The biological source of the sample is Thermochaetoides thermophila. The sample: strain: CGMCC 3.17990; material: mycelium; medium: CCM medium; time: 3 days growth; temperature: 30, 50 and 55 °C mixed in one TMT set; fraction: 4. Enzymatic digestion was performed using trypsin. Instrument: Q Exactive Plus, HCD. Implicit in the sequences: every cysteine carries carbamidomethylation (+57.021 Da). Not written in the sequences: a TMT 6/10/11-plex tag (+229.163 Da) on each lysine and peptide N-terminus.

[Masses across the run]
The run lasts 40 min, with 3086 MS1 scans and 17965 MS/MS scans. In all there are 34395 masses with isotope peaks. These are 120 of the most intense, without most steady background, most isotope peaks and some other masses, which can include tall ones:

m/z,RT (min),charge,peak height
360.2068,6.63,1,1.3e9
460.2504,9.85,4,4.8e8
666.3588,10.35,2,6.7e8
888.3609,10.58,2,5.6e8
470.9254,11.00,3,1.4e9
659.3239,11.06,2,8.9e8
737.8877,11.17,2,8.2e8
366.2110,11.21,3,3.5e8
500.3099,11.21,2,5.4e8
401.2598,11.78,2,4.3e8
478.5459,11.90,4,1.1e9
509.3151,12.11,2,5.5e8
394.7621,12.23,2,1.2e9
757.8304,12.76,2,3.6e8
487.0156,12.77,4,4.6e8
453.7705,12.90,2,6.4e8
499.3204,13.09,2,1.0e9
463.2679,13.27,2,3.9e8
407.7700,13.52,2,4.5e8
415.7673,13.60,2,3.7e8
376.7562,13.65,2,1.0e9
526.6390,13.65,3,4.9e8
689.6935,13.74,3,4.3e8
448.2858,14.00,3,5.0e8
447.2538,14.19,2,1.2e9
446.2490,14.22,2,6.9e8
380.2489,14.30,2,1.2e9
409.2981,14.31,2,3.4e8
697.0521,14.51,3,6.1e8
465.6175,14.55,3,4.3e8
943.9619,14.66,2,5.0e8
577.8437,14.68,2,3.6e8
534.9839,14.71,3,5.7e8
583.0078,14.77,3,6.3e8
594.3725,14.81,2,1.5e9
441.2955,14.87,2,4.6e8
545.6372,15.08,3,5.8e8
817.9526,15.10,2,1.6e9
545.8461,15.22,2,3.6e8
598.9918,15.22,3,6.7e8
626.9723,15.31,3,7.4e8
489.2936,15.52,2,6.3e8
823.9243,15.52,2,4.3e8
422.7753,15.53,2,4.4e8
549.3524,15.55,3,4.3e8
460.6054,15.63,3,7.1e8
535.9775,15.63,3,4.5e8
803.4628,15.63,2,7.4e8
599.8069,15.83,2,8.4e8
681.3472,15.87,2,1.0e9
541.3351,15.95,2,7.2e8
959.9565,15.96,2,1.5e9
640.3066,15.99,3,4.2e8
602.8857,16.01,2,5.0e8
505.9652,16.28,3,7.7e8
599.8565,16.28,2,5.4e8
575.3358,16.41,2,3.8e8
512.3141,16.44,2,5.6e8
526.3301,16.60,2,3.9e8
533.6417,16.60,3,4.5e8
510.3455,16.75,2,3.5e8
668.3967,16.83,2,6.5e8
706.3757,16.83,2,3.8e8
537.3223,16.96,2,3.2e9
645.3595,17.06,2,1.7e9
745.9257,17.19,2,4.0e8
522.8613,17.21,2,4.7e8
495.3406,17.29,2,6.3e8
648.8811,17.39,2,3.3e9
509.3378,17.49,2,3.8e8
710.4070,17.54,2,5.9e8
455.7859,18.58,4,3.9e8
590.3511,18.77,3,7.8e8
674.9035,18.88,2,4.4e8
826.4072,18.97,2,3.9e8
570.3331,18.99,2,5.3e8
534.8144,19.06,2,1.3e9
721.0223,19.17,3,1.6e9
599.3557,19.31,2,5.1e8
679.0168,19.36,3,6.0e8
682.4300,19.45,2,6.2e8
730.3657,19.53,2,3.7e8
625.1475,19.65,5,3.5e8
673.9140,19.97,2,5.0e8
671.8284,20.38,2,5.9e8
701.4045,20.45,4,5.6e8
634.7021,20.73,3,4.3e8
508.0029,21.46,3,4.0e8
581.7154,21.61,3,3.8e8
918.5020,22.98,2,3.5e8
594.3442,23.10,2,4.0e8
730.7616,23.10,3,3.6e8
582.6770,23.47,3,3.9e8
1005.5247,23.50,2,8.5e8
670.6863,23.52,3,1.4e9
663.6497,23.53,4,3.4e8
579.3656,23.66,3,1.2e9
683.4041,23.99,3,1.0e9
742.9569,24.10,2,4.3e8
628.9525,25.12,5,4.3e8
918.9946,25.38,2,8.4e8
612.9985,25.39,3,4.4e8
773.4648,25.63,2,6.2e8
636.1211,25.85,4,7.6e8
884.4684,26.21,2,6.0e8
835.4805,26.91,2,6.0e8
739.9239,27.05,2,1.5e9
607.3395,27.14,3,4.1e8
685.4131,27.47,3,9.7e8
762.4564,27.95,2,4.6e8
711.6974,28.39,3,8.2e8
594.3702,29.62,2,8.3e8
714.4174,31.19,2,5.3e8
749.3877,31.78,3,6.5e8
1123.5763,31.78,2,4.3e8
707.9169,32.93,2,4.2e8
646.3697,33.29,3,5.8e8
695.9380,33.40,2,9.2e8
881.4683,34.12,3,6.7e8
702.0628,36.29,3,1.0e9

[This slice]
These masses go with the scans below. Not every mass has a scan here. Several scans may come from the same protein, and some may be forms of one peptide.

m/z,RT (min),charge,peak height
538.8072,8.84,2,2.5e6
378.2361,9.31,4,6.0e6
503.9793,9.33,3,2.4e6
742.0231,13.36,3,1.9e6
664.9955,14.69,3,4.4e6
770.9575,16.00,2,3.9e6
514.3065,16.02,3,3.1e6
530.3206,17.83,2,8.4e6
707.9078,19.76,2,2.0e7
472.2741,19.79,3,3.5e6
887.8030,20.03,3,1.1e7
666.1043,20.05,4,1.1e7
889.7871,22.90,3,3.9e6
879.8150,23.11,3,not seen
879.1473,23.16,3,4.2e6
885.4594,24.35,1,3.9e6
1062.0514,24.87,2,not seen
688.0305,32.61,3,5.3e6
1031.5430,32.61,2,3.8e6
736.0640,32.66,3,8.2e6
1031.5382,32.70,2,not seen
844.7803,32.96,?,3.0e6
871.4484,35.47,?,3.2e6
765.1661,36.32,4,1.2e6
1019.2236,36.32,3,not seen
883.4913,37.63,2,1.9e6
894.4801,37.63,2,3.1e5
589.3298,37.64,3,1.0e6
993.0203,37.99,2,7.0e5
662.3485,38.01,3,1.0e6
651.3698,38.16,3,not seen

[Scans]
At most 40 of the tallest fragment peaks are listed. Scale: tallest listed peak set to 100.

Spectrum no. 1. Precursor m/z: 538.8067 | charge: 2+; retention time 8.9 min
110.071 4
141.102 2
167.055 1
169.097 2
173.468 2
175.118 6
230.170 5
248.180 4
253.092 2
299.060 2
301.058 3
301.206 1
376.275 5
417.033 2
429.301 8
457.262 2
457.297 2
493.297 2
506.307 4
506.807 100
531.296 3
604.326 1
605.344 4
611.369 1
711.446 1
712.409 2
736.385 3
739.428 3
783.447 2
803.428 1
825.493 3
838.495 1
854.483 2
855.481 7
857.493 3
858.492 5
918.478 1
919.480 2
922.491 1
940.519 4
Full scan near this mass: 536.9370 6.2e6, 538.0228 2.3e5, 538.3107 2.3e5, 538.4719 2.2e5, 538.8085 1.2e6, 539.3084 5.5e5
What it could be: {"AGVM[Oxidation]AQVR": "strong"}
From: Putative mitochondrial carnitine protein (CTHT_0035320, G0S6R4, Chaetomium thermophilum)
Explained peaks:
110.071 4 n/a
141.102 2 n/a
167.055 1 n/a
169.097 2 n/a
173.468 2 n/a
175.118 6 y1
230.170 5 intact tag
248.180 4 n/a
253.092 2 n/a
299.060 2 n/a
301.058 3 n/a
301.206 1 b1
376.275 5 n/a
417.033 2 n/a
429.301 8 a3
457.262 2 n/a
457.297 2 b3
493.297 2 n/a
506.307 4 n/a
506.807 100 parent-CH4SO 2+
531.296 3 n/a
604.326 1 b4
605.344 4 n/a
611.369 1 b5-CH4SO
711.446 1 n/a
712.409 2 y7-CH4SO
736.385 3 n/a
739.428 3 b6-CH4SO
783.447 2 n/a
803.428 1 b6
825.493 3 n/a
838.495 1 b7-CH4SO
854.483 2 n/a
855.481 7 n/a
857.493 3 n/a
858.492 5 n/a
918.478 1 n/a
919.480 2 n/a
922.491 1 n/a
940.519 4 n/a

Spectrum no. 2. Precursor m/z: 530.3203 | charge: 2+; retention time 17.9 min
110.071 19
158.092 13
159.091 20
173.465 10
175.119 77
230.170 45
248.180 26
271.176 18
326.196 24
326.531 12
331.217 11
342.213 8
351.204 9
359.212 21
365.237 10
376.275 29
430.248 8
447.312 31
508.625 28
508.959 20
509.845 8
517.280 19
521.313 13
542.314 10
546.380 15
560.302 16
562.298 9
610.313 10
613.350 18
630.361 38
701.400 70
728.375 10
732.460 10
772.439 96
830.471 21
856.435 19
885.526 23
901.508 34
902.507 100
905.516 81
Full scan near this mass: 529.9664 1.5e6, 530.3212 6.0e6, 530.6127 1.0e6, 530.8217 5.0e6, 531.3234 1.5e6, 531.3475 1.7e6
What it could be: {"EASLAALR": "strong"}
From: RNA helicase (CTHT_0054430, G0SBQ7, Chaetomium thermophilum)
Explained peaks:
110.071 19 n/a
158.092 13 y1-NH3
159.091 20 n/a
173.465 10 n/a
175.119 77 y1
230.170 45 intact tag
248.180 26 n/a
271.176 18 y2-NH3
326.196 24 n/a
326.531 12 n/a
331.217 11 a1
342.213 8 y3-NH3
351.204 9 n/a
359.212 21 b1
365.237 10 n/a
376.275 29 n/a
430.248 8 b2
447.312 31 n/a
508.625 28 n/a
508.959 20 n/a
509.845 8 n/a
517.280 19 b3
521.313 13 parent-H2O 2+
542.314 10 n/a
546.380 15 n/a
560.302 16 n/a
562.298 9 n/a
610.313 10 n/a
613.350 18 n/a
630.361 38 b4
701.400 70 b5
728.375 10 n/a
732.460 10 n/a
772.439 96 b6
830.471 21 n/a
856.435 19 n/a
885.526 23 b7
901.508 34 n/a
902.507 100 n/a
905.516 81 n/a

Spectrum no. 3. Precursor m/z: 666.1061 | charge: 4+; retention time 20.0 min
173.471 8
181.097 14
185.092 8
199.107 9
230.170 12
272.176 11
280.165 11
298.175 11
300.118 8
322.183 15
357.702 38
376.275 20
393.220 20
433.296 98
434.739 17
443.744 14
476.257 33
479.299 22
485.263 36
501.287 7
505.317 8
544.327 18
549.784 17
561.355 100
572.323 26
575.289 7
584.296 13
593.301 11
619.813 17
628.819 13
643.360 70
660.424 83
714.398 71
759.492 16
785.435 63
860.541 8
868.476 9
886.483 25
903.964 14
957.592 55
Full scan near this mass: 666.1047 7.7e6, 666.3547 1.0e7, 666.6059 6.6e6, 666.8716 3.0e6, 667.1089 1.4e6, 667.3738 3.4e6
What it could be: {"EAAAAAATTESAVDSEPTVVQGK": "very strong"}
From: Uncharacterized protein (CTHT_0060120, G0SEY3, Chaetomium thermophilum)
Explained peaks:
173.471 8 n/a
181.097 14 int. PT-H2O
185.092 8 n/a
199.107 9 int. PT
230.170 12 intact tag
272.176 11 n/a
280.165 11 int. PTV-H2O
298.175 11 int. PTV
300.118 8 n/a
322.183 15 n/a
357.702 38 n/a
376.275 20 y1
393.220 20 n/a
433.296 98 y2
434.739 17 n/a
443.744 14 n/a
476.257 33 n/a
479.299 22 y7 2+
485.263 36 n/a
501.287 7 b3
505.317 8 n/a
544.327 18 y3-NH3
549.784 17 n/a
561.355 100 y3
572.323 26 b4
575.289 7 n/a
584.296 13 n/a
593.301 11 n/a
619.813 17 n/a
628.819 13 n/a
643.360 70 b5
660.424 83 y4
714.398 71 b6
759.492 16 y5
785.435 63 b7
860.541 8 y6
868.476 9 b8-H2O
886.483 25 b8
903.964 14 n/a
957.592 55 y7

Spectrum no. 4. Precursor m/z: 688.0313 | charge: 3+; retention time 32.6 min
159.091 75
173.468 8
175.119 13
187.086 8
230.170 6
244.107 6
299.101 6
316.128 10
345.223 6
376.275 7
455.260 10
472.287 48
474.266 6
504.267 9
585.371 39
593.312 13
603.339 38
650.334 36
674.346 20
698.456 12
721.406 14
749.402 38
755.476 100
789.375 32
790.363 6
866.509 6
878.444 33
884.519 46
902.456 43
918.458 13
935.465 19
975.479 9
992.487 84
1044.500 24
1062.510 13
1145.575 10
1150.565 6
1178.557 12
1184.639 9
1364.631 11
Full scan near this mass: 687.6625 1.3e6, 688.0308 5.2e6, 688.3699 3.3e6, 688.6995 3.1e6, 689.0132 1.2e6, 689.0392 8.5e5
What it could be: {"SFEGVEGGWEGILPTVR": "very strong"}
From: cyclin-dependent kinase (CTHT_0036610, G0S7K2, Chaetomium thermophilum)
Explained peaks:
159.091 75 imm. W
173.468 8 n/a
175.119 13 y1
187.086 8 n/a
230.170 6 intact tag
244.107 6 int. GW
299.101 6 n/a
316.128 10 int. WE
345.223 6 n/a
376.275 7 n/a
455.260 10 y4-NH3
472.287 48 y4
474.266 6 n/a
504.267 9 n/a
585.371 39 y5
593.312 13 b3
603.339 38 n/a
650.334 36 b4
674.346 20 n/a
698.456 12 y6
721.406 14 a5
749.402 38 b5
755.476 100 y7
789.375 32 n/a
790.363 6 n/a
866.509 6 y8-H2O
878.444 33 b6
884.519 46 y8
902.456 43 n/a
918.458 13 n/a
935.465 19 b7
975.479 9 n/a
992.487 84 b8
1044.500 24 n/a
1062.510 13 n/a
1145.575 10 n/a
1150.565 6 a9
1178.557 12 b9
1184.639 9 y11
1364.631 11 b11

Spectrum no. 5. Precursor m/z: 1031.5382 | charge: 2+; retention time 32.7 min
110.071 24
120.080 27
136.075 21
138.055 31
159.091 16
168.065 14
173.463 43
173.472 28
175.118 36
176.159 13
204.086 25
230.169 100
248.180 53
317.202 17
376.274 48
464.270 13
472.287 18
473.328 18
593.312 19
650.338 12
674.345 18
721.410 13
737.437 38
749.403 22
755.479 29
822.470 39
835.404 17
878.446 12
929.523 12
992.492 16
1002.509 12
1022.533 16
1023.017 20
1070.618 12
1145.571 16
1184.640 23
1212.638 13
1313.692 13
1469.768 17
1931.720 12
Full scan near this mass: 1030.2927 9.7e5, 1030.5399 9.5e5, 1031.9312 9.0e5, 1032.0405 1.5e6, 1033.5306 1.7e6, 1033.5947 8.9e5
The same neutral mass as scan 4, in a different charge state and at about the same time. Recurring here: that scan's b4, b5, b6, b8, y1, y4, y7 and y11.
What it could be: {"SFEGVEGGWEGILPTVR": "very strong"}
From: cyclin-dependent kinase (CTHT_0036610, G0S7K2, Chaetomium thermophilum)
Explained peaks:
110.071 24 n/a
120.080 27 imm. F
136.075 21 n/a
138.055 31 n/a
159.091 16 imm. W
168.065 14 n/a
173.463 43 n/a
173.472 28 n/a
175.118 36 y1
176.159 13 n/a
204.086 25 n/a
230.169 100 intact tag
248.180 53 n/a
317.202 17 b1
376.274 48 n/a
464.270 13 b2
472.287 18 y4
473.328 18 n/a
593.312 19 b3
650.338 12 b4
674.345 18 n/a
721.410 13 a5
737.437 38 n/a
749.403 22 b5
755.479 29 y7
822.470 39 n/a
835.404 17 n/a
878.446 12 b6
929.523 12 n/a
992.492 16 b8
1002.509 12 n/a
1022.533 16 parent-H2O 2+
1023.017 20 parent-NH3 2+
1070.618 12 n/a
1145.571 16 n/a
1184.640 23 y11
1212.638 13 n/a
1313.692 13 y12
1469.768 17 y14
1931.720 12 n/a

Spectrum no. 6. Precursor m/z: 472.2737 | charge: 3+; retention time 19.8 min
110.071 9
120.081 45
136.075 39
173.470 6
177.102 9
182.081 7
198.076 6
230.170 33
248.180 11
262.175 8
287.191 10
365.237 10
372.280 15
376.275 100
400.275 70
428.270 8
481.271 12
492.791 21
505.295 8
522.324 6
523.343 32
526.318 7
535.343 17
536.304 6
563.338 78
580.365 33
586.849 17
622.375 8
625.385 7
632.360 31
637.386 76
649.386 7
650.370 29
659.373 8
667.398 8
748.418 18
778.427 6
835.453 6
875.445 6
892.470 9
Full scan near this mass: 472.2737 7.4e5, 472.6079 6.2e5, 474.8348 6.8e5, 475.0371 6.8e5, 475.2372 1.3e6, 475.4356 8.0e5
What it could be: {"GLYSQGGFK": "very strong"}
From: Putative mitochondrial carnitine protein (CTHT_0035320, G0S6R4, Chaetomium thermophilum)
Explained peaks:
110.071 9 n/a
120.081 45 imm. F
136.075 39 imm. Y
173.470 6 n/a
177.102 9 n/a
182.081 7 n/a
198.076 6 n/a
230.170 33 intact tag
248.180 11 n/a
262.175 8 y2 2+
287.191 10 b1
365.237 10 n/a
372.280 15 a2
376.275 100 y1
400.275 70 b2
428.270 8 n/a
481.271 12 n/a
492.791 21 n/a
505.295 8 n/a
522.324 6 n/a
523.343 32 y2
526.318 7 n/a
535.343 17 a3
536.304 6 n/a
563.338 78 b3
580.365 33 y3
586.849 17 n/a
622.375 8 a4
625.385 7 n/a
632.360 31 b4-H2O
637.386 76 y4
649.386 7 n/a
650.370 29 b4
659.373 8 n/a
667.398 8 n/a
748.418 18 y5-NH3
778.427 6 b5
835.453 6 b6
875.445 6 b7-NH3
892.470 9 b7

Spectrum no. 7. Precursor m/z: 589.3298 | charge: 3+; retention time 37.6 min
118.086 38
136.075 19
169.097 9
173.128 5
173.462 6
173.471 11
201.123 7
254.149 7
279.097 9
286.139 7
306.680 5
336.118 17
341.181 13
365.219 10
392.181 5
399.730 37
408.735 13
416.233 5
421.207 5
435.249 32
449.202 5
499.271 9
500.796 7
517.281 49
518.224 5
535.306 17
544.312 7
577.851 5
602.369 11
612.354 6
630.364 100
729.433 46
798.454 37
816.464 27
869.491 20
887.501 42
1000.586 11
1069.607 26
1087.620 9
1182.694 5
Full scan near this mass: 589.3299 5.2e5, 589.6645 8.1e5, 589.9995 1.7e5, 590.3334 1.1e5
What it could be: {"DATIVSALSLYDGLV": "very strong"}
From: Calcium-binding protein NCS-1 (CTHT_0030160, G0S3P8, Chaetomium thermophilum)
Explained peaks:
118.086 38 y1
136.075 19 imm. Y
169.097 9 n/a
173.128 5 int. LS-CO
173.462 6 n/a
173.471 11 n/a
201.123 7 int. LS
254.149 7 n/a
279.097 9 int. YD
286.139 7 int. DGL
306.680 5 n/a
336.118 17 int. YDG
341.181 13 n/a
365.219 10 n/a
392.181 5 int. LYD
399.730 37 n/a
408.735 13 n/a
416.233 5 b2
421.207 5 n/a
435.249 32 n/a
449.202 5 int. LYDG
499.271 9 b3-H2O
500.796 7 n/a
517.281 49 b3
518.224 5 n/a
535.306 17 n/a
544.312 7 n/a
577.851 5 n/a
602.369 11 a4
612.354 6 b4-H2O
630.364 100 b4
729.433 46 b5
798.454 37 b6-H2O
816.464 27 b6
869.491 20 b7-H2O
887.501 42 b7
1000.586 11 b8
1069.607 26 b9-H2O
1087.620 9 b9
1182.694 5 b10-H2O

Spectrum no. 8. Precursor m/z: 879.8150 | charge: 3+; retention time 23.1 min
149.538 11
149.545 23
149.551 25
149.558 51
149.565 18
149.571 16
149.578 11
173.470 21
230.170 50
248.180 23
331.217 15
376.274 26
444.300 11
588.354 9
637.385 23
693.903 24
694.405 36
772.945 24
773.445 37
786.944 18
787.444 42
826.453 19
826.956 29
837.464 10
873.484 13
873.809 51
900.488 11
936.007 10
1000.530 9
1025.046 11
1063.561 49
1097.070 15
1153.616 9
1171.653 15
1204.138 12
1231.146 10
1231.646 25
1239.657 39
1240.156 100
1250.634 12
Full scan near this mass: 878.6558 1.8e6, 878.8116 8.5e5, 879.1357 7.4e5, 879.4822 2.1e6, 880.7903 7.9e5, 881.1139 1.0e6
What it could be: {"TLGSPTKENWPEAENFK with an M+2 precursor": "weak", "TLGSPTKEN[Deamidated]WPEAENFK with an M+1 precursor": "weak"}
From: cyclin-dependent kinase (CTHT_0036610, G0S7K2, Chaetomium thermophilum)
Explained peaks (first sequence):
149.538 11 n/a
149.545 23 n/a
149.551 25 n/a
149.558 51 n/a
149.565 18 n/a
149.571 16 n/a
149.578 11 n/a
173.470 21 n/a
230.170 50 intact tag
248.180 23 n/a
331.217 15 b1
376.274 26 y1
444.300 11 b2
588.354 9 b4
637.385 23 y3
693.903 24 b9 2+
694.405 36 b9 2+ isotope
772.945 24 n/a
773.445 37 n/a
786.944 18 b10 2+
787.444 42 b10 2+ isotope
826.453 19 n/a
826.956 29 b11-NH3 2+
837.464 10 y5
873.484 13 n/a
873.809 51 n/a
900.488 11 n/a
936.007 10 n/a
1000.530 9 n/a
1025.046 11 n/a
1063.561 49 y7
1097.070 15 n/a
1153.616 9 n/a
1171.653 15 n/a
1204.138 12 n/a
1231.146 10 n/a
1231.646 25 n/a
1239.657 39 n/a
1240.156 100 n/a
1250.634 12 n/a

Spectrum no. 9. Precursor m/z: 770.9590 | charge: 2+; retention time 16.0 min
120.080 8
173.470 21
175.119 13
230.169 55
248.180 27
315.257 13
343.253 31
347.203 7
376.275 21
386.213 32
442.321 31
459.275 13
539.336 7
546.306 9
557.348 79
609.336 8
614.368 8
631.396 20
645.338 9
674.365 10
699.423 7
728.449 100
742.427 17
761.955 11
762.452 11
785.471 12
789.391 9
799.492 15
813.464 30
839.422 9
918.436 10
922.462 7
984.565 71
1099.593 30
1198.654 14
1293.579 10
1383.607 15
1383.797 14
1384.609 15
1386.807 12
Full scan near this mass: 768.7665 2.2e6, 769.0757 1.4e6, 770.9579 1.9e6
What it could be: {"LVN[Deamidated]GQAPPGTK": "very strong"}
From: Endoplasmic reticulum junction formation protein lunapark (CTHT_0011300, G0S0U8, Chaetomium thermophilum)
Explained peaks:
120.080 8 n/a
173.470 21 n/a
175.119 13 n/a
230.169 55 intact tag
248.180 27 n/a
315.257 13 a1
343.253 31 b1
347.203 7 n/a
376.275 21 y1
386.213 32 n/a
442.321 31 b2
459.275 13 n/a
539.336 7 b3-H2O
546.306 9 n/a
557.348 79 b3
609.336 8 n/a
614.368 8 b4
631.396 20 y4
645.338 9 n/a
674.365 10 n/a
699.423 7 n/a
728.449 100 y5
742.427 17 b5
761.955 11 parent-H2O 2+
762.452 11 parent-H2O 2+ isotope
785.471 12 a6
789.391 9 n/a
799.492 15 y6
813.464 30 b6
839.422 9 n/a
918.436 10 n/a
922.462 7 n/a
984.565 71 y8
1099.593 30 y9
1198.654 14 y10
1293.579 10 n/a
1383.607 15 n/a
1383.797 14 n/a
1384.609 15 n/a
1386.807 12 n/a

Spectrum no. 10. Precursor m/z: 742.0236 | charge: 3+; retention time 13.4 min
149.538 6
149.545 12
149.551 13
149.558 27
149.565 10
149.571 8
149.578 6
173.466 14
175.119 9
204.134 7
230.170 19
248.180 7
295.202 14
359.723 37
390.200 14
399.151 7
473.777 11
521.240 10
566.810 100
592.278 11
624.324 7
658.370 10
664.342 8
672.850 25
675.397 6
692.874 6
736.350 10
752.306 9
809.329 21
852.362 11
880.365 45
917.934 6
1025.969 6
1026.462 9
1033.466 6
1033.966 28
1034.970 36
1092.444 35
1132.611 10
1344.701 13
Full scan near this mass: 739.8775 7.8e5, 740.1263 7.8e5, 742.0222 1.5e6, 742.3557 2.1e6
What it could be: {"CMACGAPN[Deamidated]GEIDEGKR": "very strong"}
From: Endoplasmic reticulum junction formation protein lunapark (CTHT_0011300, G0S0U8, Chaetomium thermophilum)
Explained peaks:
149.538 6 n/a
149.545 12 n/a
149.551 13 n/a
149.558 27 n/a
149.565 10 n/a
149.571 8 n/a
149.578 6 n/a
173.466 14 n/a
175.119 9 y1
204.134 7 n/a
230.170 19 intact tag
248.180 7 n/a
295.202 14 y3 2+
359.723 37 y4 2+
390.200 14 b1
399.151 7 int. PN[Deamidated]GE
473.777 11 y6 2+
521.240 10 b2
566.810 100 y8 2+
592.278 11 b3
624.324 7 y9 2+
658.370 10 n/a
664.342 8 y10-NH3 2+
672.850 25 y10 2+
675.397 6 n/a
692.874 6 n/a
736.350 10 parent-NH3 3+
752.306 9 b4
809.329 21 b5
852.362 11 n/a
880.365 45 b6
917.934 6 y15 2+
1025.969 6 n/a
1026.462 9 n/a
1033.466 6 n/a
1033.966 28 n/a
1034.970 36 n/a
1092.444 35 b8
1132.611 10 y8
1344.701 13 y10

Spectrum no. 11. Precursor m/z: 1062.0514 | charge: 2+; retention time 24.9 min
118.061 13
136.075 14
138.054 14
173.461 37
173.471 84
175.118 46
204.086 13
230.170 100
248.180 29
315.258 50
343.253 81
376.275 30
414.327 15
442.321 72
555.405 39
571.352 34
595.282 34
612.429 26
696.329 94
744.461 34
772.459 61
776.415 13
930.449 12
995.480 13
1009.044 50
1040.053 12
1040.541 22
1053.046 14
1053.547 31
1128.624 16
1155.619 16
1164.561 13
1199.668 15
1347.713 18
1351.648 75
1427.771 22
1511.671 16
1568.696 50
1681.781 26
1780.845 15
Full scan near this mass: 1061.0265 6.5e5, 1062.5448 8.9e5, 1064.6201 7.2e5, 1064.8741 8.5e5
What it could be: {"IVLGCPSATAIDQTYER": "very strong"}
From: Uncharacterized protein (CTHT_0048270, G0SAY8, Chaetomium thermophilum)
Explained peaks:
118.061 13 n/a
136.075 14 imm. Y
138.054 14 n/a
173.461 37 n/a
173.471 84 n/a
175.118 46 y1
204.086 13 n/a
230.170 100 intact tag
248.180 29 n/a
315.258 50 a1
343.253 81 b1
376.275 30 n/a
414.327 15 a2
442.321 72 b2
555.405 39 b3
571.352 34 n/a
595.282 34 n/a
612.429 26 b4
696.329 94 y5
744.461 34 a5
772.459 61 b5
776.415 13 n/a
930.449 12 n/a
995.480 13 y8
1009.044 50 n/a
1040.053 12 n/a
1040.541 22 n/a
1053.046 14 parent-H2O 2+
1053.547 31 parent-NH3 2+
1128.624 16 b9
1155.619 16 n/a
1164.561 13 n/a
1199.668 15 b10
1347.713 18 n/a
1351.648 75 y12
1427.771 22 b12
1511.671 16 y13
1568.696 50 y14
1681.781 26 y15
1780.845 15 y16

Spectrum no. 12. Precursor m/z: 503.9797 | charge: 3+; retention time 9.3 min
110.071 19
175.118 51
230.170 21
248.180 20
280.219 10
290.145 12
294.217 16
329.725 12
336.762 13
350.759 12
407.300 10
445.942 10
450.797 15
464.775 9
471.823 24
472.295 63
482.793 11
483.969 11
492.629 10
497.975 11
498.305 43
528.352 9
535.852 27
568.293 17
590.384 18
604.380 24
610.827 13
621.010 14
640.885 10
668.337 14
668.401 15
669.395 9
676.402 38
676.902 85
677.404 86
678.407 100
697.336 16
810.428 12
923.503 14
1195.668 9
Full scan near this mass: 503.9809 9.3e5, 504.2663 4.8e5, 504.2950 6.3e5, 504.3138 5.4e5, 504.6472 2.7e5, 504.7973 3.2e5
What it could be: {"KLLEQHQR": "very strong"}
From: RNA helicase (CTHT_0054430, G0SBQ7, Chaetomium thermophilum)
Explained peaks:
110.071 19 imm. H
175.118 51 y1
230.170 21 intact tag
248.180 20 n/a
280.219 10 n/a
290.145 12 n/a
294.217 16 b1 2+
329.725 12 n/a
336.762 13 n/a
350.759 12 b2 2+
407.300 10 b3 2+
445.942 10 n/a
450.797 15 n/a
464.775 9 n/a
471.823 24 b4 2+
472.295 63 n/a
482.793 11 n/a
483.969 11 n/a
492.629 10 n/a
497.975 11 parent-H2O 3+
498.305 43 parent-NH3 3+
528.352 9 n/a
535.852 27 b5 2+
568.293 17 y4
590.384 18 n/a
604.380 24 b6 2+
610.827 13 n/a
621.010 14 n/a
640.885 10 n/a
668.337 14 n/a
668.401 15 n/a
669.395 9 n/a
676.402 38 n/a
676.902 85 n/a
677.404 86 n/a
678.407 100 n/a
697.336 16 y5
810.428 12 n/a
923.503 14 y7
1195.668 9 n/a

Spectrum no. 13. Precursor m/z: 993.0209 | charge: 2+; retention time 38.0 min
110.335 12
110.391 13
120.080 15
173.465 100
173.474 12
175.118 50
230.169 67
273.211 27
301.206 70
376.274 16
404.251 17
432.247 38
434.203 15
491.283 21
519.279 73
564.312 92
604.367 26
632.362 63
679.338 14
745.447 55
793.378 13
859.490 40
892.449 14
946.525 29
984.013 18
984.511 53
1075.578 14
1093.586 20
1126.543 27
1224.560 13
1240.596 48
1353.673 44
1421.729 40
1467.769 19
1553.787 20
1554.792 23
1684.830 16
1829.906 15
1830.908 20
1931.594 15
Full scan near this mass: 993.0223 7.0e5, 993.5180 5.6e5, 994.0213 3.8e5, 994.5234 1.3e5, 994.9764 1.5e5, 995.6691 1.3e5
What it could be: {"AMSILNSFVNDIFER": "very strong"}
From: Histone H2B (CTHT_0048210, G0SAY2, Chaetomium thermophilum)
Explained peaks:
110.335 12 n/a
110.391 13 n/a
120.080 15 imm. F
173.465 100 n/a
173.474 12 n/a
175.118 50 y1
230.169 67 intact tag
273.211 27 a1
301.206 70 b1
376.274 16 n/a
404.251 17 a2
432.247 38 b2
434.203 15 y3-NH3
491.283 21 a3
519.279 73 b3
564.312 92 y4
604.367 26 a4
632.362 63 b4
679.338 14 y5
745.447 55 b5
793.378 13 y6
859.490 40 b6
892.449 14 y7
946.525 29 b7
984.013 18 parent-H2O 2+
984.511 53 parent-NH3 2+
1075.578 14 b8-H2O
1093.586 20 b8
1126.543 27 y9
1224.560 13 n/a
1240.596 48 y10
1353.673 44 y11
1421.729 40 b11
1467.769 19 n/a
1553.787 20 y13
1554.792 23 y13 isotope
1684.830 16 y14
1829.906 15 n/a
1830.908 20 n/a
1931.594 15 n/a

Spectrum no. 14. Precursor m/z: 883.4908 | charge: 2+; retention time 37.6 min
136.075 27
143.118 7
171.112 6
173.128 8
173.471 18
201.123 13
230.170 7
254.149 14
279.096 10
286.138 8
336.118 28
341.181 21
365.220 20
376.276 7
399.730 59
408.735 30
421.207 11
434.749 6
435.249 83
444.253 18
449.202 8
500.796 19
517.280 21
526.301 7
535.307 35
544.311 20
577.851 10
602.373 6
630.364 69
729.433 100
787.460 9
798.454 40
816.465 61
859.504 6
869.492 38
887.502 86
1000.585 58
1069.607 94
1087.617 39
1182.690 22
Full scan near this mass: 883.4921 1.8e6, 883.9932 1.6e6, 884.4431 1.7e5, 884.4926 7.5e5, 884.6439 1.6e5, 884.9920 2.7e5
The same neutral mass as scan 7, at another charge and at about the same time. The peaks in common include scan 7's b3, b4, b5, b6, b7, b8 and b9.
What it could be: {"DATIVSALSLYDGLV": "very strong"}
From: Calcium-binding protein NCS-1 (CTHT_0030160, G0S3P8, Chaetomium thermophilum)
Explained peaks:
136.075 27 imm. Y
143.118 7 int. GL-CO
171.112 6 int. GL
173.128 8 int. LS-CO
173.471 18 n/a
201.123 13 int. LS
230.170 7 intact tag
254.149 14 n/a
279.096 10 int. YD
286.138 8 int. DGL
336.118 28 int. YDG
341.181 21 n/a
365.220 20 n/a
376.276 7 n/a
399.730 59 n/a
408.735 30 n/a
421.207 11 n/a
434.749 6 n/a
435.249 83 n/a
444.253 18 n/a
449.202 8 int. LYDG
500.796 19 n/a
517.280 21 b3
526.301 7 n/a
535.307 35 n/a
544.311 20 n/a
577.851 10 n/a
602.373 6 a4
630.364 69 b4
729.433 100 b5
787.460 9 n/a
798.454 40 b6-H2O
816.465 61 b6
859.504 6 a7
869.492 38 b7-H2O
887.502 86 b7
1000.585 58 b8
1069.607 94 b9-H2O
1087.617 39 b9
1182.690 22 b10-H2O

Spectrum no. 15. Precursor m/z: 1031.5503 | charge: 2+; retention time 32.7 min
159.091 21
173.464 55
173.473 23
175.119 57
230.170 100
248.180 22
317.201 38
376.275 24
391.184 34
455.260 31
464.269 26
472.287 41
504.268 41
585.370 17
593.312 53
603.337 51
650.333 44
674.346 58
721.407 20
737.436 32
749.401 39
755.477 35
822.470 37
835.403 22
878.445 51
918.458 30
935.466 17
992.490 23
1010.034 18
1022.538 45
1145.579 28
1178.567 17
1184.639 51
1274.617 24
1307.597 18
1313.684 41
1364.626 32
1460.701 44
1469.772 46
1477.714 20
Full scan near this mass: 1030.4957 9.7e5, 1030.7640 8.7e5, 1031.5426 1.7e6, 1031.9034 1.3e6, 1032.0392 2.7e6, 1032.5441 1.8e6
Same neutral mass as scan 4, in a different charge state and at about the same time. Shared peaks include scan 4's b8, b9, b11, y1, y4, y5, y7 and y11.
What it could be: {"SFEGVEGGWEGILPTVR": "strong"}
From: cyclin-dependent kinase (CTHT_0036610, G0S7K2, Chaetomium thermophilum)
Explained peaks:
159.091 21 imm. W
173.464 55 n/a
173.473 23 n/a
175.119 57 y1
230.170 100 intact tag
248.180 22 n/a
317.201 38 b1
376.275 24 n/a
391.184 34 n/a
455.260 31 y4-NH3
464.269 26 b2
472.287 41 y4
504.268 41 n/a
585.370 17 y5
593.312 53 b3
603.337 51 n/a
650.333 44 b4
674.346 58 n/a
721.407 20 a5
737.436 32 n/a
749.401 39 b5
755.477 35 y7
822.470 37 n/a
835.403 22 n/a
878.445 51 b6
918.458 30 n/a
935.466 17 b7
992.490 23 b8
1010.034 18 n/a
1022.538 45 parent-H2O 2+
1145.579 28 n/a
1178.567 17 b9
1184.639 51 y11
1274.617 24 n/a
1307.597 18 b10
1313.684 41 y12
1364.626 32 b11
1460.701 44 n/a
1469.772 46 y14
1477.714 20 b12

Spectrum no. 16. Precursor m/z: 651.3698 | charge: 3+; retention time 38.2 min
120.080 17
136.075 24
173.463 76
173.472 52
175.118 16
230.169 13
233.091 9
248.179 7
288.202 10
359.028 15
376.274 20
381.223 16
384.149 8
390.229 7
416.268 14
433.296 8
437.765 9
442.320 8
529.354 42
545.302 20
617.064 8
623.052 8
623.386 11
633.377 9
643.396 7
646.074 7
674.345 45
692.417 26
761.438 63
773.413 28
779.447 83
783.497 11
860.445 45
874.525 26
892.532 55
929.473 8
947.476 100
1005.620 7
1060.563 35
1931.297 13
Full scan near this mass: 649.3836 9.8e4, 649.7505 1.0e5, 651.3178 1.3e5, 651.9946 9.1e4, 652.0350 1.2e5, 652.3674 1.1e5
What it could be: {"SVIYSLLSSVEQELR": "very strong"}
From: Endosomal peripheral membrane protein (CTHT_0041720, G0SAB9, Chaetomium thermophilum)
Explained peaks:
120.080 17 n/a
136.075 24 imm. Y
173.463 76 n/a
173.472 52 n/a
175.118 16 y1
230.169 13 intact tag
233.091 9 n/a
248.179 7 n/a
288.202 10 y2
359.028 15 n/a
376.274 20 n/a
381.223 16 n/a
384.149 8 n/a
390.229 7 n/a
416.268 14 b2
433.296 8 n/a
437.765 9 n/a
442.320 8 n/a
529.354 42 b3
545.302 20 y4
617.064 8 n/a
623.052 8 n/a
623.386 11 n/a
633.377 9 n/a
643.396 7 n/a
646.074 7 n/a
674.345 45 y5
692.417 26 b4
761.438 63 b5-H2O
773.413 28 y6
779.447 83 b5
783.497 11 n/a
860.445 45 y7
874.525 26 b6-H2O
892.532 55 b6
929.473 8 y8-H2O
947.476 100 y8
1005.620 7 b7
1060.563 35 y9
1931.297 13 n/a

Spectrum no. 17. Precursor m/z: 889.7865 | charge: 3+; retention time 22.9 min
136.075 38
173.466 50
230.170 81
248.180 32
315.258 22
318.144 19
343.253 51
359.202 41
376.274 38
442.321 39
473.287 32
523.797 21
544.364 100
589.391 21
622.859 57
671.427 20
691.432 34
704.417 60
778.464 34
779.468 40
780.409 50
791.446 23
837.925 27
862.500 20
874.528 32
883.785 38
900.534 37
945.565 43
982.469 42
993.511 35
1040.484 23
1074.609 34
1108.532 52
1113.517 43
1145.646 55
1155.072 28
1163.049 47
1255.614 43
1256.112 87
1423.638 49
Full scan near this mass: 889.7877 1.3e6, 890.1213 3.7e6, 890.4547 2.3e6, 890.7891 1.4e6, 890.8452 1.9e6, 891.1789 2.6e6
What it could be: {"IVFDSSDDAEDVAEASAKPSR": "very strong"}
From: Condensin complex subunit 2 (CTHT_0053810, G0SBJ6, Chaetomium thermophilum)
Explained peaks:
136.075 38 n/a
173.466 50 n/a
230.170 81 intact tag
248.180 32 n/a
315.258 22 a1
318.144 19 n/a
343.253 51 b1
359.202 41 y3
376.274 38 n/a
442.321 39 b2
473.287 32 y7 2+
523.797 21 n/a
544.364 100 n/a
589.391 21 b3
622.859 57 y10 2+
671.427 20 n/a
691.432 34 n/a
704.417 60 b4
778.464 34 n/a
779.468 40 n/a
780.409 50 y13 2+
791.446 23 b5
837.925 27 y14 2+
862.500 20 n/a
874.528 32 y6
883.785 38 parent-H2O 3+
900.534 37 n/a
945.565 43 y7
982.469 42 y17 2+
993.511 35 b7
1040.484 23 n/a
1074.609 34 y8
1108.532 52 b8
1113.517 43 y19 2+
1145.646 55 y9
1155.072 28 b18 2+
1163.049 47 y20 2+
1255.614 43 n/a
1256.112 87 n/a
1423.638 49 b11

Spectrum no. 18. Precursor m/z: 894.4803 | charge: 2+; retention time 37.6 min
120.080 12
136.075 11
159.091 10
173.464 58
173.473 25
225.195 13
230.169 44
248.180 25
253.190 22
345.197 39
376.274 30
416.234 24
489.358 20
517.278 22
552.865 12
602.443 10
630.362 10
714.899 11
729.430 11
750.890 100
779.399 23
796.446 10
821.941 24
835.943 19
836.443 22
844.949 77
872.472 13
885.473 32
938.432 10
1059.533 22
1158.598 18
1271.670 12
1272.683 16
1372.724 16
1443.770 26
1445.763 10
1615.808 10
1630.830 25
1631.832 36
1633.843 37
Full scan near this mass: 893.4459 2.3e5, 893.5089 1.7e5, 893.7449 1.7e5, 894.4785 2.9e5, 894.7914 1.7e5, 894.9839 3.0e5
What it could be: {"DATIVSALSLYDGLV plus a sodium ion in place of a proton (+21.982 Da), site not determined": "weak"}
From: Calcium-binding protein NCS-1 (CTHT_0030160, G0S3P8, Chaetomium thermophilum), if the peptide is right
Explained peaks:
120.080 12 n/a
136.075 11 imm. Y
159.091 10 n/a
173.464 58 n/a
173.473 25 n/a
225.195 13 n/a
230.169 44 intact tag
248.180 25 n/a
253.190 22 n/a
345.197 39 b1
376.274 30 n/a
416.234 24 b2
489.358 20 n/a
517.278 22 b3
552.865 12 n/a
602.443 10 n/a
630.362 10 b4
714.899 11 n/a
729.430 11 b5
750.890 100 n/a
779.399 23 n/a
796.446 10 n/a
821.941 24 n/a
835.943 19 n/a
836.443 22 n/a
844.949 77 n/a
872.472 13 n/a
885.473 32 parent-H2O 2+
938.432 10 n/a
1059.533 22 y10
1158.598 18 y11
1271.670 12 y12
1272.683 16 y12 isotope
1372.724 16 y13
1443.770 26 y14
1445.763 10 n/a
1615.808 10 n/a
1630.830 25 n/a
1631.832 36 n/a
1633.843 37 n/a

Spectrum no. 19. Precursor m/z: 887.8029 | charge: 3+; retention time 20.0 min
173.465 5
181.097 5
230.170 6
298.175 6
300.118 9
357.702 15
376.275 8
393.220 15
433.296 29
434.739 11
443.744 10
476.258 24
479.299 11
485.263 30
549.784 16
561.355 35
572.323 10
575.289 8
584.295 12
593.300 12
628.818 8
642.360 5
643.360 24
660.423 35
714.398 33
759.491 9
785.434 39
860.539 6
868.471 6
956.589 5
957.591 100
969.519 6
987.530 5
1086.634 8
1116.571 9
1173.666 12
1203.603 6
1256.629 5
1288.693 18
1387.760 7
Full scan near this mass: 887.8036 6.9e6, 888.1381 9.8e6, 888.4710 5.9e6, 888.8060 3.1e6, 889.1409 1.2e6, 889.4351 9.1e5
The same neutral mass as scan 3, at another charge and at about the same time. Shared peaks include that scan's y1, y2, y3, y4, y5, y6, y7 and y7 2+.
What it could be: {"EAAAAAATTESAVDSEPTVVQGK": "very strong"}
From: Uncharacterized protein (CTHT_0060120, G0SEY3, Chaetomium thermophilum)
Explained peaks:
173.465 5 n/a
181.097 5 n/a
230.170 6 intact tag
298.175 6 int. PTV
300.118 9 n/a
357.702 15 n/a
376.275 8 y1
393.220 15 n/a
433.296 29 y2
434.739 11 n/a
443.744 10 n/a
476.258 24 n/a
479.299 11 y7 2+
485.263 30 n/a
549.784 16 n/a
561.355 35 y3
572.323 10 b4
575.289 8 n/a
584.295 12 n/a
593.300 12 n/a
628.818 8 n/a
642.360 5 n/a
643.360 24 b5
660.423 35 y4
714.398 33 b6
759.491 9 y5
785.434 39 b7
860.539 6 y6
868.471 6 b8-H2O
956.589 5 n/a
957.591 100 y7
969.519 6 b9-H2O
987.530 5 b9
1086.634 8 y8
1116.571 9 b10
1173.666 12 y9
1203.603 6 b11
1256.629 5 b12-H2O
1288.693 18 y10
1387.760 7 y11

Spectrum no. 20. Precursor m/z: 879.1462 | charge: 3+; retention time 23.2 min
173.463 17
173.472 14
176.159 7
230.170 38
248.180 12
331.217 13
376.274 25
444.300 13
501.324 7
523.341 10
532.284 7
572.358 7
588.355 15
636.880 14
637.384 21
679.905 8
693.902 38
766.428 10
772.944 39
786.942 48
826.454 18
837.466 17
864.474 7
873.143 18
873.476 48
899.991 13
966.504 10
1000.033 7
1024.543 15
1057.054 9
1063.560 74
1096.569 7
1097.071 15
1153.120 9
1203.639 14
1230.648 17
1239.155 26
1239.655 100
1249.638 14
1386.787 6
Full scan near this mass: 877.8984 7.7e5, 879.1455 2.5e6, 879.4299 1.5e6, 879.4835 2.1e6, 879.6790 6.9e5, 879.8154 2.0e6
What it could be: {"TLGSPTKENWPEAENFK": "very strong"}
From: cyclin-dependent kinase (CTHT_0036610, G0S7K2, Chaetomium thermophilum)
Explained peaks:
173.463 17 n/a
173.472 14 n/a
176.159 7 n/a
230.170 38 intact tag
248.180 12 n/a
331.217 13 b1
376.274 25 y1
444.300 13 b2
501.324 7 b3
523.341 10 y2
532.284 7 y7 2+
572.358 7 b7 2+
588.355 15 b4
636.880 14 b8 2+
637.384 21 y3
679.905 8 n/a
693.902 38 b9 2+
766.428 10 y4
772.944 39 n/a
786.942 48 b10 2+
826.454 18 n/a
837.466 17 y5
864.474 7 n/a
873.143 18 parent-H2O 3+
873.476 48 parent-NH3 3+
899.991 13 b12 2+
966.504 10 y6
1000.033 7 b14 2+
1024.543 15 y13 2+
1057.054 9 b15 2+
1063.560 74 y7
1096.569 7 y15 2+
1097.071 15 y15 2+ isotope
1153.120 9 y16 2+
1203.639 14 n/a
1230.648 17 n/a
1239.155 26 n/a
1239.655 100 n/a
1249.638 14 y8
1386.787 6 b9

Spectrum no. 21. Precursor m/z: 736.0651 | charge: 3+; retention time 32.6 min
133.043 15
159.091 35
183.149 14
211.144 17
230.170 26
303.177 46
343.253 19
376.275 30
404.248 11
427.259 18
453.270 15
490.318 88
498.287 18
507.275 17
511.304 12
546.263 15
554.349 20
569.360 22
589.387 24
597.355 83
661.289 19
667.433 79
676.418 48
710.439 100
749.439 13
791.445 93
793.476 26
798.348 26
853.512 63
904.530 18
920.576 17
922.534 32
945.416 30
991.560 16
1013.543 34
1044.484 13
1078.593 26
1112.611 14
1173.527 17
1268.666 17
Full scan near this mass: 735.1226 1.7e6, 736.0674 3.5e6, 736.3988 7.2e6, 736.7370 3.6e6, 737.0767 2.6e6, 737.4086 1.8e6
What it could be: {"GGPGVIPLLEVFHDQN[Deamidated]QR": "strong"}
From: cyclin-dependent kinase (CTHT_0036610, G0S7K2, Chaetomium thermophilum)
Explained peaks:
133.043 15 n/a
159.091 35 n/a
183.149 14 n/a
211.144 17 n/a
230.170 26 intact tag
303.177 46 y2
343.253 19 n/a
376.275 30 n/a
404.248 11 n/a
427.259 18 n/a
453.270 15 int. PLLE
490.318 88 n/a
498.287 18 b4
507.275 17 n/a
511.304 12 n/a
546.263 15 y4
554.349 20 n/a
569.360 22 a5
589.387 24 n/a
597.355 83 b5
661.289 19 y5
667.433 79 n/a
676.418 48 n/a
710.439 100 b6
749.439 13 n/a
791.445 93 n/a
793.476 26 n/a
798.348 26 y6
853.512 63 n/a
904.530 18 n/a
920.576 17 b8
922.534 32 n/a
945.416 30 y7
991.560 16 n/a
1013.543 34 n/a
1044.484 13 y8
1078.593 26 n/a
1112.611 14 n/a
1173.527 17 y9
1268.666 17 n/a

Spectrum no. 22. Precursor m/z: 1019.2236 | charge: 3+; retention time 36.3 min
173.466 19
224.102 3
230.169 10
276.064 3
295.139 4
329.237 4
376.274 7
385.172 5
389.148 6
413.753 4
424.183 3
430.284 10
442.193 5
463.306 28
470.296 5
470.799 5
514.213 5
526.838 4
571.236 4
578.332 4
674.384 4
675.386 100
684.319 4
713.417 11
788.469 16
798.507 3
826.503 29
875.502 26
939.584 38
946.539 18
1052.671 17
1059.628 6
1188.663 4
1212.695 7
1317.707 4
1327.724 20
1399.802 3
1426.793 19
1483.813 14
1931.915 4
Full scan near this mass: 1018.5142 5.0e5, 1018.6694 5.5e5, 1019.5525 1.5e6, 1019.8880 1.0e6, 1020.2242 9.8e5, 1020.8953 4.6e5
What it could be: {"VTPWLILCDVGPSAEELASLPDSK": "strong"}
From: Protein arginine N-methyltransferase (CTHT_0005770, G0RY83, Chaetomium thermophilum)
Explained peaks:
173.466 19 n/a
224.102 3 n/a
230.169 10 intact tag
276.064 3 int. CD
295.139 4 n/a
329.237 4 b1
376.274 7 y1
385.172 5 int. PSAE
389.148 6 int. LCD
413.753 4 n/a
424.183 3 n/a
430.284 10 b2
442.193 5 n/a
463.306 28 y2
470.296 5 n/a
470.799 5 n/a
514.213 5 int. PSAEE
526.838 4 n/a
571.236 4 n/a
578.332 4 y3
674.384 4 n/a
675.386 100 y4
684.319 4 n/a
713.417 11 b4
788.469 16 y5
798.507 3 a5
826.503 29 b5
875.502 26 y6
939.584 38 b6
946.539 18 y7
1052.671 17 b7
1059.628 6 y8
1188.663 4 y9
1212.695 7 b8
1317.707 4 y10
1327.724 20 b9
1399.802 3 n/a
1426.793 19 b10
1483.813 14 b11
1931.915 4 n/a

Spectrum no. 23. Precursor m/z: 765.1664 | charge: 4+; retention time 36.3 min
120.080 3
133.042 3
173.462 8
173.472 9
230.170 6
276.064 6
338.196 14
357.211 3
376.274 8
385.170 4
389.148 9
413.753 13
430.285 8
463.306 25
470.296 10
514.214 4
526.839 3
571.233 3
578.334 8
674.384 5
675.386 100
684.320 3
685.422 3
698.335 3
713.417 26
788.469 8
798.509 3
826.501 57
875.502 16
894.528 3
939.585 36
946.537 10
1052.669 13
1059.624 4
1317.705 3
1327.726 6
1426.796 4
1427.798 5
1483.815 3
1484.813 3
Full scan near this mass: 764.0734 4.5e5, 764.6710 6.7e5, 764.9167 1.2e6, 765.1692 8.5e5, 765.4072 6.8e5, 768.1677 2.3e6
What it could be: {"VTPWLILCDVGPSAEELASLPDSK with an M+2 precursor": "very strong"}
From: Protein arginine N-methyltransferase (CTHT_0005770, G0RY83, Chaetomium thermophilum)
Explained peaks:
120.080 3 n/a
133.042 3 imm. C(cam)
173.462 8 n/a
173.472 9 n/a
230.170 6 intact tag
276.064 6 int. CD
338.196 14 y4 2+
357.211 3 n/a
376.274 8 y1
385.170 4 int. PSAE
389.148 9 int. LCD
413.753 13 n/a
430.285 8 b2
463.306 25 y2
470.296 10 n/a
514.214 4 int. PSAEE
526.839 3 n/a
571.233 3 n/a
578.334 8 y3
674.384 5 n/a
675.386 100 y4
684.320 3 n/a
685.422 3 a4
698.335 3 n/a
713.417 26 b4
788.469 8 y5
798.509 3 a5
826.501 57 b5
875.502 16 y6
894.528 3 n/a
939.585 36 b6
946.537 10 y7
1052.669 13 b7
1059.624 4 y8
1317.705 3 y10
1327.726 6 b9
1426.796 4 b10
1427.798 5 b10 isotope
1483.815 3 b11
1484.813 3 b11 isotope

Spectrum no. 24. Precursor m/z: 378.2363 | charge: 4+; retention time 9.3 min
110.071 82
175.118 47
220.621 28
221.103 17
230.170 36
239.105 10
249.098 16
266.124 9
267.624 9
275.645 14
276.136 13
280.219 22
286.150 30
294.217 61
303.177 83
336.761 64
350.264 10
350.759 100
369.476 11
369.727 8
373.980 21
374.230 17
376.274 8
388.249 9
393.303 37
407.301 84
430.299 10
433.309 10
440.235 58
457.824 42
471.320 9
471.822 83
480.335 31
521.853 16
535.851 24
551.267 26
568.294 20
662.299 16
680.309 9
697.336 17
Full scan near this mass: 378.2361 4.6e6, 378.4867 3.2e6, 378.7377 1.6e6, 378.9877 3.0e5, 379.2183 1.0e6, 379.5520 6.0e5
The same neutral mass as scan 12, in a different charge state and at about the same time. Recurring here: scan 12's b1 2+, b2 2+, b3 2+, b4 2+, b5 2+, y1, y4 and y5.
What it could be: {"KLLEQHQR": "very strong"}
From: RNA helicase (CTHT_0054430, G0SBQ7, Chaetomium thermophilum)
Explained peaks:
110.071 82 imm. H
175.118 47 y1
220.621 28 y3 2+
221.103 17 n/a
230.170 36 intact tag
239.105 10 n/a
249.098 16 n/a
266.124 9 int. QH
267.624 9 n/a
275.645 14 n/a
276.136 13 y4-NH3 2+
280.219 22 n/a
286.150 30 y2-NH3
294.217 61 b1 2+
303.177 83 y2
336.761 64 n/a
350.264 10 n/a
350.759 100 b2 2+
369.476 11 n/a
369.727 8 n/a
373.980 21 parent-NH3 4+
374.230 17 parent-NH3 4+ isotope
376.274 8 n/a
388.249 9 n/a
393.303 37 n/a
407.301 84 b3 2+
430.299 10 n/a
433.309 10 n/a
440.235 58 y3
457.824 42 n/a
471.320 9 n/a
471.822 83 b4 2+
480.335 31 n/a
521.853 16 n/a
535.851 24 b5 2+
551.267 26 y4-NH3
568.294 20 y4
662.299 16 n/a
680.309 9 y5-NH3
697.336 17 y5

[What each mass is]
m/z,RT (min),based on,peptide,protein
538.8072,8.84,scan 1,AGVM[Oxidation]AQVR,Putative mitochondrial carnitine protein (G0S6R4)
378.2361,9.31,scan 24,KLLEQHQR,RNA helicase (G0SBQ7)
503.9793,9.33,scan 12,KLLEQHQR,RNA helicase (G0SBQ7)
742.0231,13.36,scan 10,CMACGAPN[Deamidated]GEIDEGKR,Endoplasmic reticulum junction formation protein lunapark (G0S0U8)
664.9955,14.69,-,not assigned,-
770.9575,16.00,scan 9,LVN[Deamidated]GQAPPGTK,Endoplasmic reticulum junction formation protein lunapark (G0S0U8)
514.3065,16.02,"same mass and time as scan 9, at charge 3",LVN[Deamidated]GQAPPGTK,Endoplasmic reticulum junction formation protein lunapark (G0S0U8)
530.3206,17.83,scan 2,EASLAALR,RNA helicase (G0SBQ7)
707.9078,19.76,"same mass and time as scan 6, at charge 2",GLYSQGGFK,Putative mitochondrial carnitine protein (G0S6R4)
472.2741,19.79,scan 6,GLYSQGGFK,Putative mitochondrial carnitine protein (G0S6R4)
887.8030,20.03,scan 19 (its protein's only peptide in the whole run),EAAAAAATTESAVDSEPTVVQGK,Uncharacterized protein (G0SEY3) (rests on one peptide)
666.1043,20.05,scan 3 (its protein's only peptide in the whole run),EAAAAAATTESAVDSEPTVVQGK,Uncharacterized protein (G0SEY3) (rests on one peptide)
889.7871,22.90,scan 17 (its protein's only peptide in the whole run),IVFDSSDDAEDVAEASAKPSR,Condensin complex subunit 2 (G0SBJ6) (rests on one peptide)
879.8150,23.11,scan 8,TLGSPTKENWPEAENFK with an M+2 precursor (uncertain),cyclin-dependent kinase (G0S7K2)
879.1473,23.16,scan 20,TLGSPTKENWPEAENFK,cyclin-dependent kinase (G0S7K2)
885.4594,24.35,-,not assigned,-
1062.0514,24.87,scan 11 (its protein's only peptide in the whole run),IVLGCPSATAIDQTYER,Uncharacterized protein (G0SAY8) (rests on one peptide)
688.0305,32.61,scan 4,SFEGVEGGWEGILPTVR,cyclin-dependent kinase (G0S7K2)
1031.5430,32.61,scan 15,SFEGVEGGWEGILPTVR,cyclin-dependent kinase (G0S7K2)
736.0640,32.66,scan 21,GGPGVIPLLEVFHDQN[Deamidated]QR,cyclin-dependent kinase (G0S7K2)
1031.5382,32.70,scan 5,SFEGVEGGWEGILPTVR,cyclin-dependent kinase (G0S7K2)
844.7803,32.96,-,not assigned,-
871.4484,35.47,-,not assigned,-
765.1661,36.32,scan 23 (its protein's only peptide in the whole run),VTPWLILCDVGPSAEELASLPDSK with an M+2 precursor,Protein arginine N-methyltransferase (G0RY83) (rests on one peptide)
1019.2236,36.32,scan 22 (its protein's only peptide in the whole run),VTPWLILCDVGPSAEELASLPDSK,Protein arginine N-methyltransferase (G0RY83) (rests on one peptide)
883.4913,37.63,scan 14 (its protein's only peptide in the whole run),DATIVSALSLYDGLV,Calcium-binding protein NCS-1 (G0S3P8) (rests on one peptide)
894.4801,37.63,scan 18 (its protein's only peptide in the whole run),"DATIVSALSLYDGLV and a sodium ion in place of a proton (+21.982 Da), position not fixed by the fragments (only a guess)","Calcium-binding protein NCS-1 (G0S3P8), if the peptide is right (rests on one peptide)"
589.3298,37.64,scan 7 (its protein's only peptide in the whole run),DATIVSALSLYDGLV,Calcium-binding protein NCS-1 (G0S3P8) (rests on one peptide)
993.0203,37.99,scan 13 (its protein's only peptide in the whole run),AMSILNSFVNDIFER,Histone H2B (G0SAY2) (rests on one peptide)
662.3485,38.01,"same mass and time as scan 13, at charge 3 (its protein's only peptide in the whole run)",AMSILNSFVNDIFER,Histone H2B (G0SAY2) (rests on one peptide)
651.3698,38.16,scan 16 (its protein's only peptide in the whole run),SVIYSLLSSVEQELR,Endosomal peripheral membrane protein (G0SAB9) (rests on one peptide)

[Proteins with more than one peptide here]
- Scans 1 and 6: 2 peptides of Putative mitochondrial carnitine protein (CTHT_0035320, G0S6R4, Chaetomium thermophilum). These scans cover residues 24-31 and 279-287 of its 323 residues.
- Scans 2, 12 and 24: 2 peptides of RNA helicase (CTHT_0054430, G0SBQ7, Chaetomium thermophilum). These scans cover residues 221-228 and 589-596 of its 709 residues.
- Scans 4, 5, 8, 15, 20 and 21: 3 peptides of cyclin-dependent kinase (CTHT_0036610, G0S7K2, Chaetomium thermophilum). These scans cover residues 133-150, 311-327 and 336-352 of its 390 residues.
- Scans 9 and 10: 2 peptides of Endoplasmic reticulum junction formation protein lunapark (CTHT_0011300, G0S0U8, Chaetomium thermophilum). These scans cover residues 280-290 and 300-315 of its 371 residues.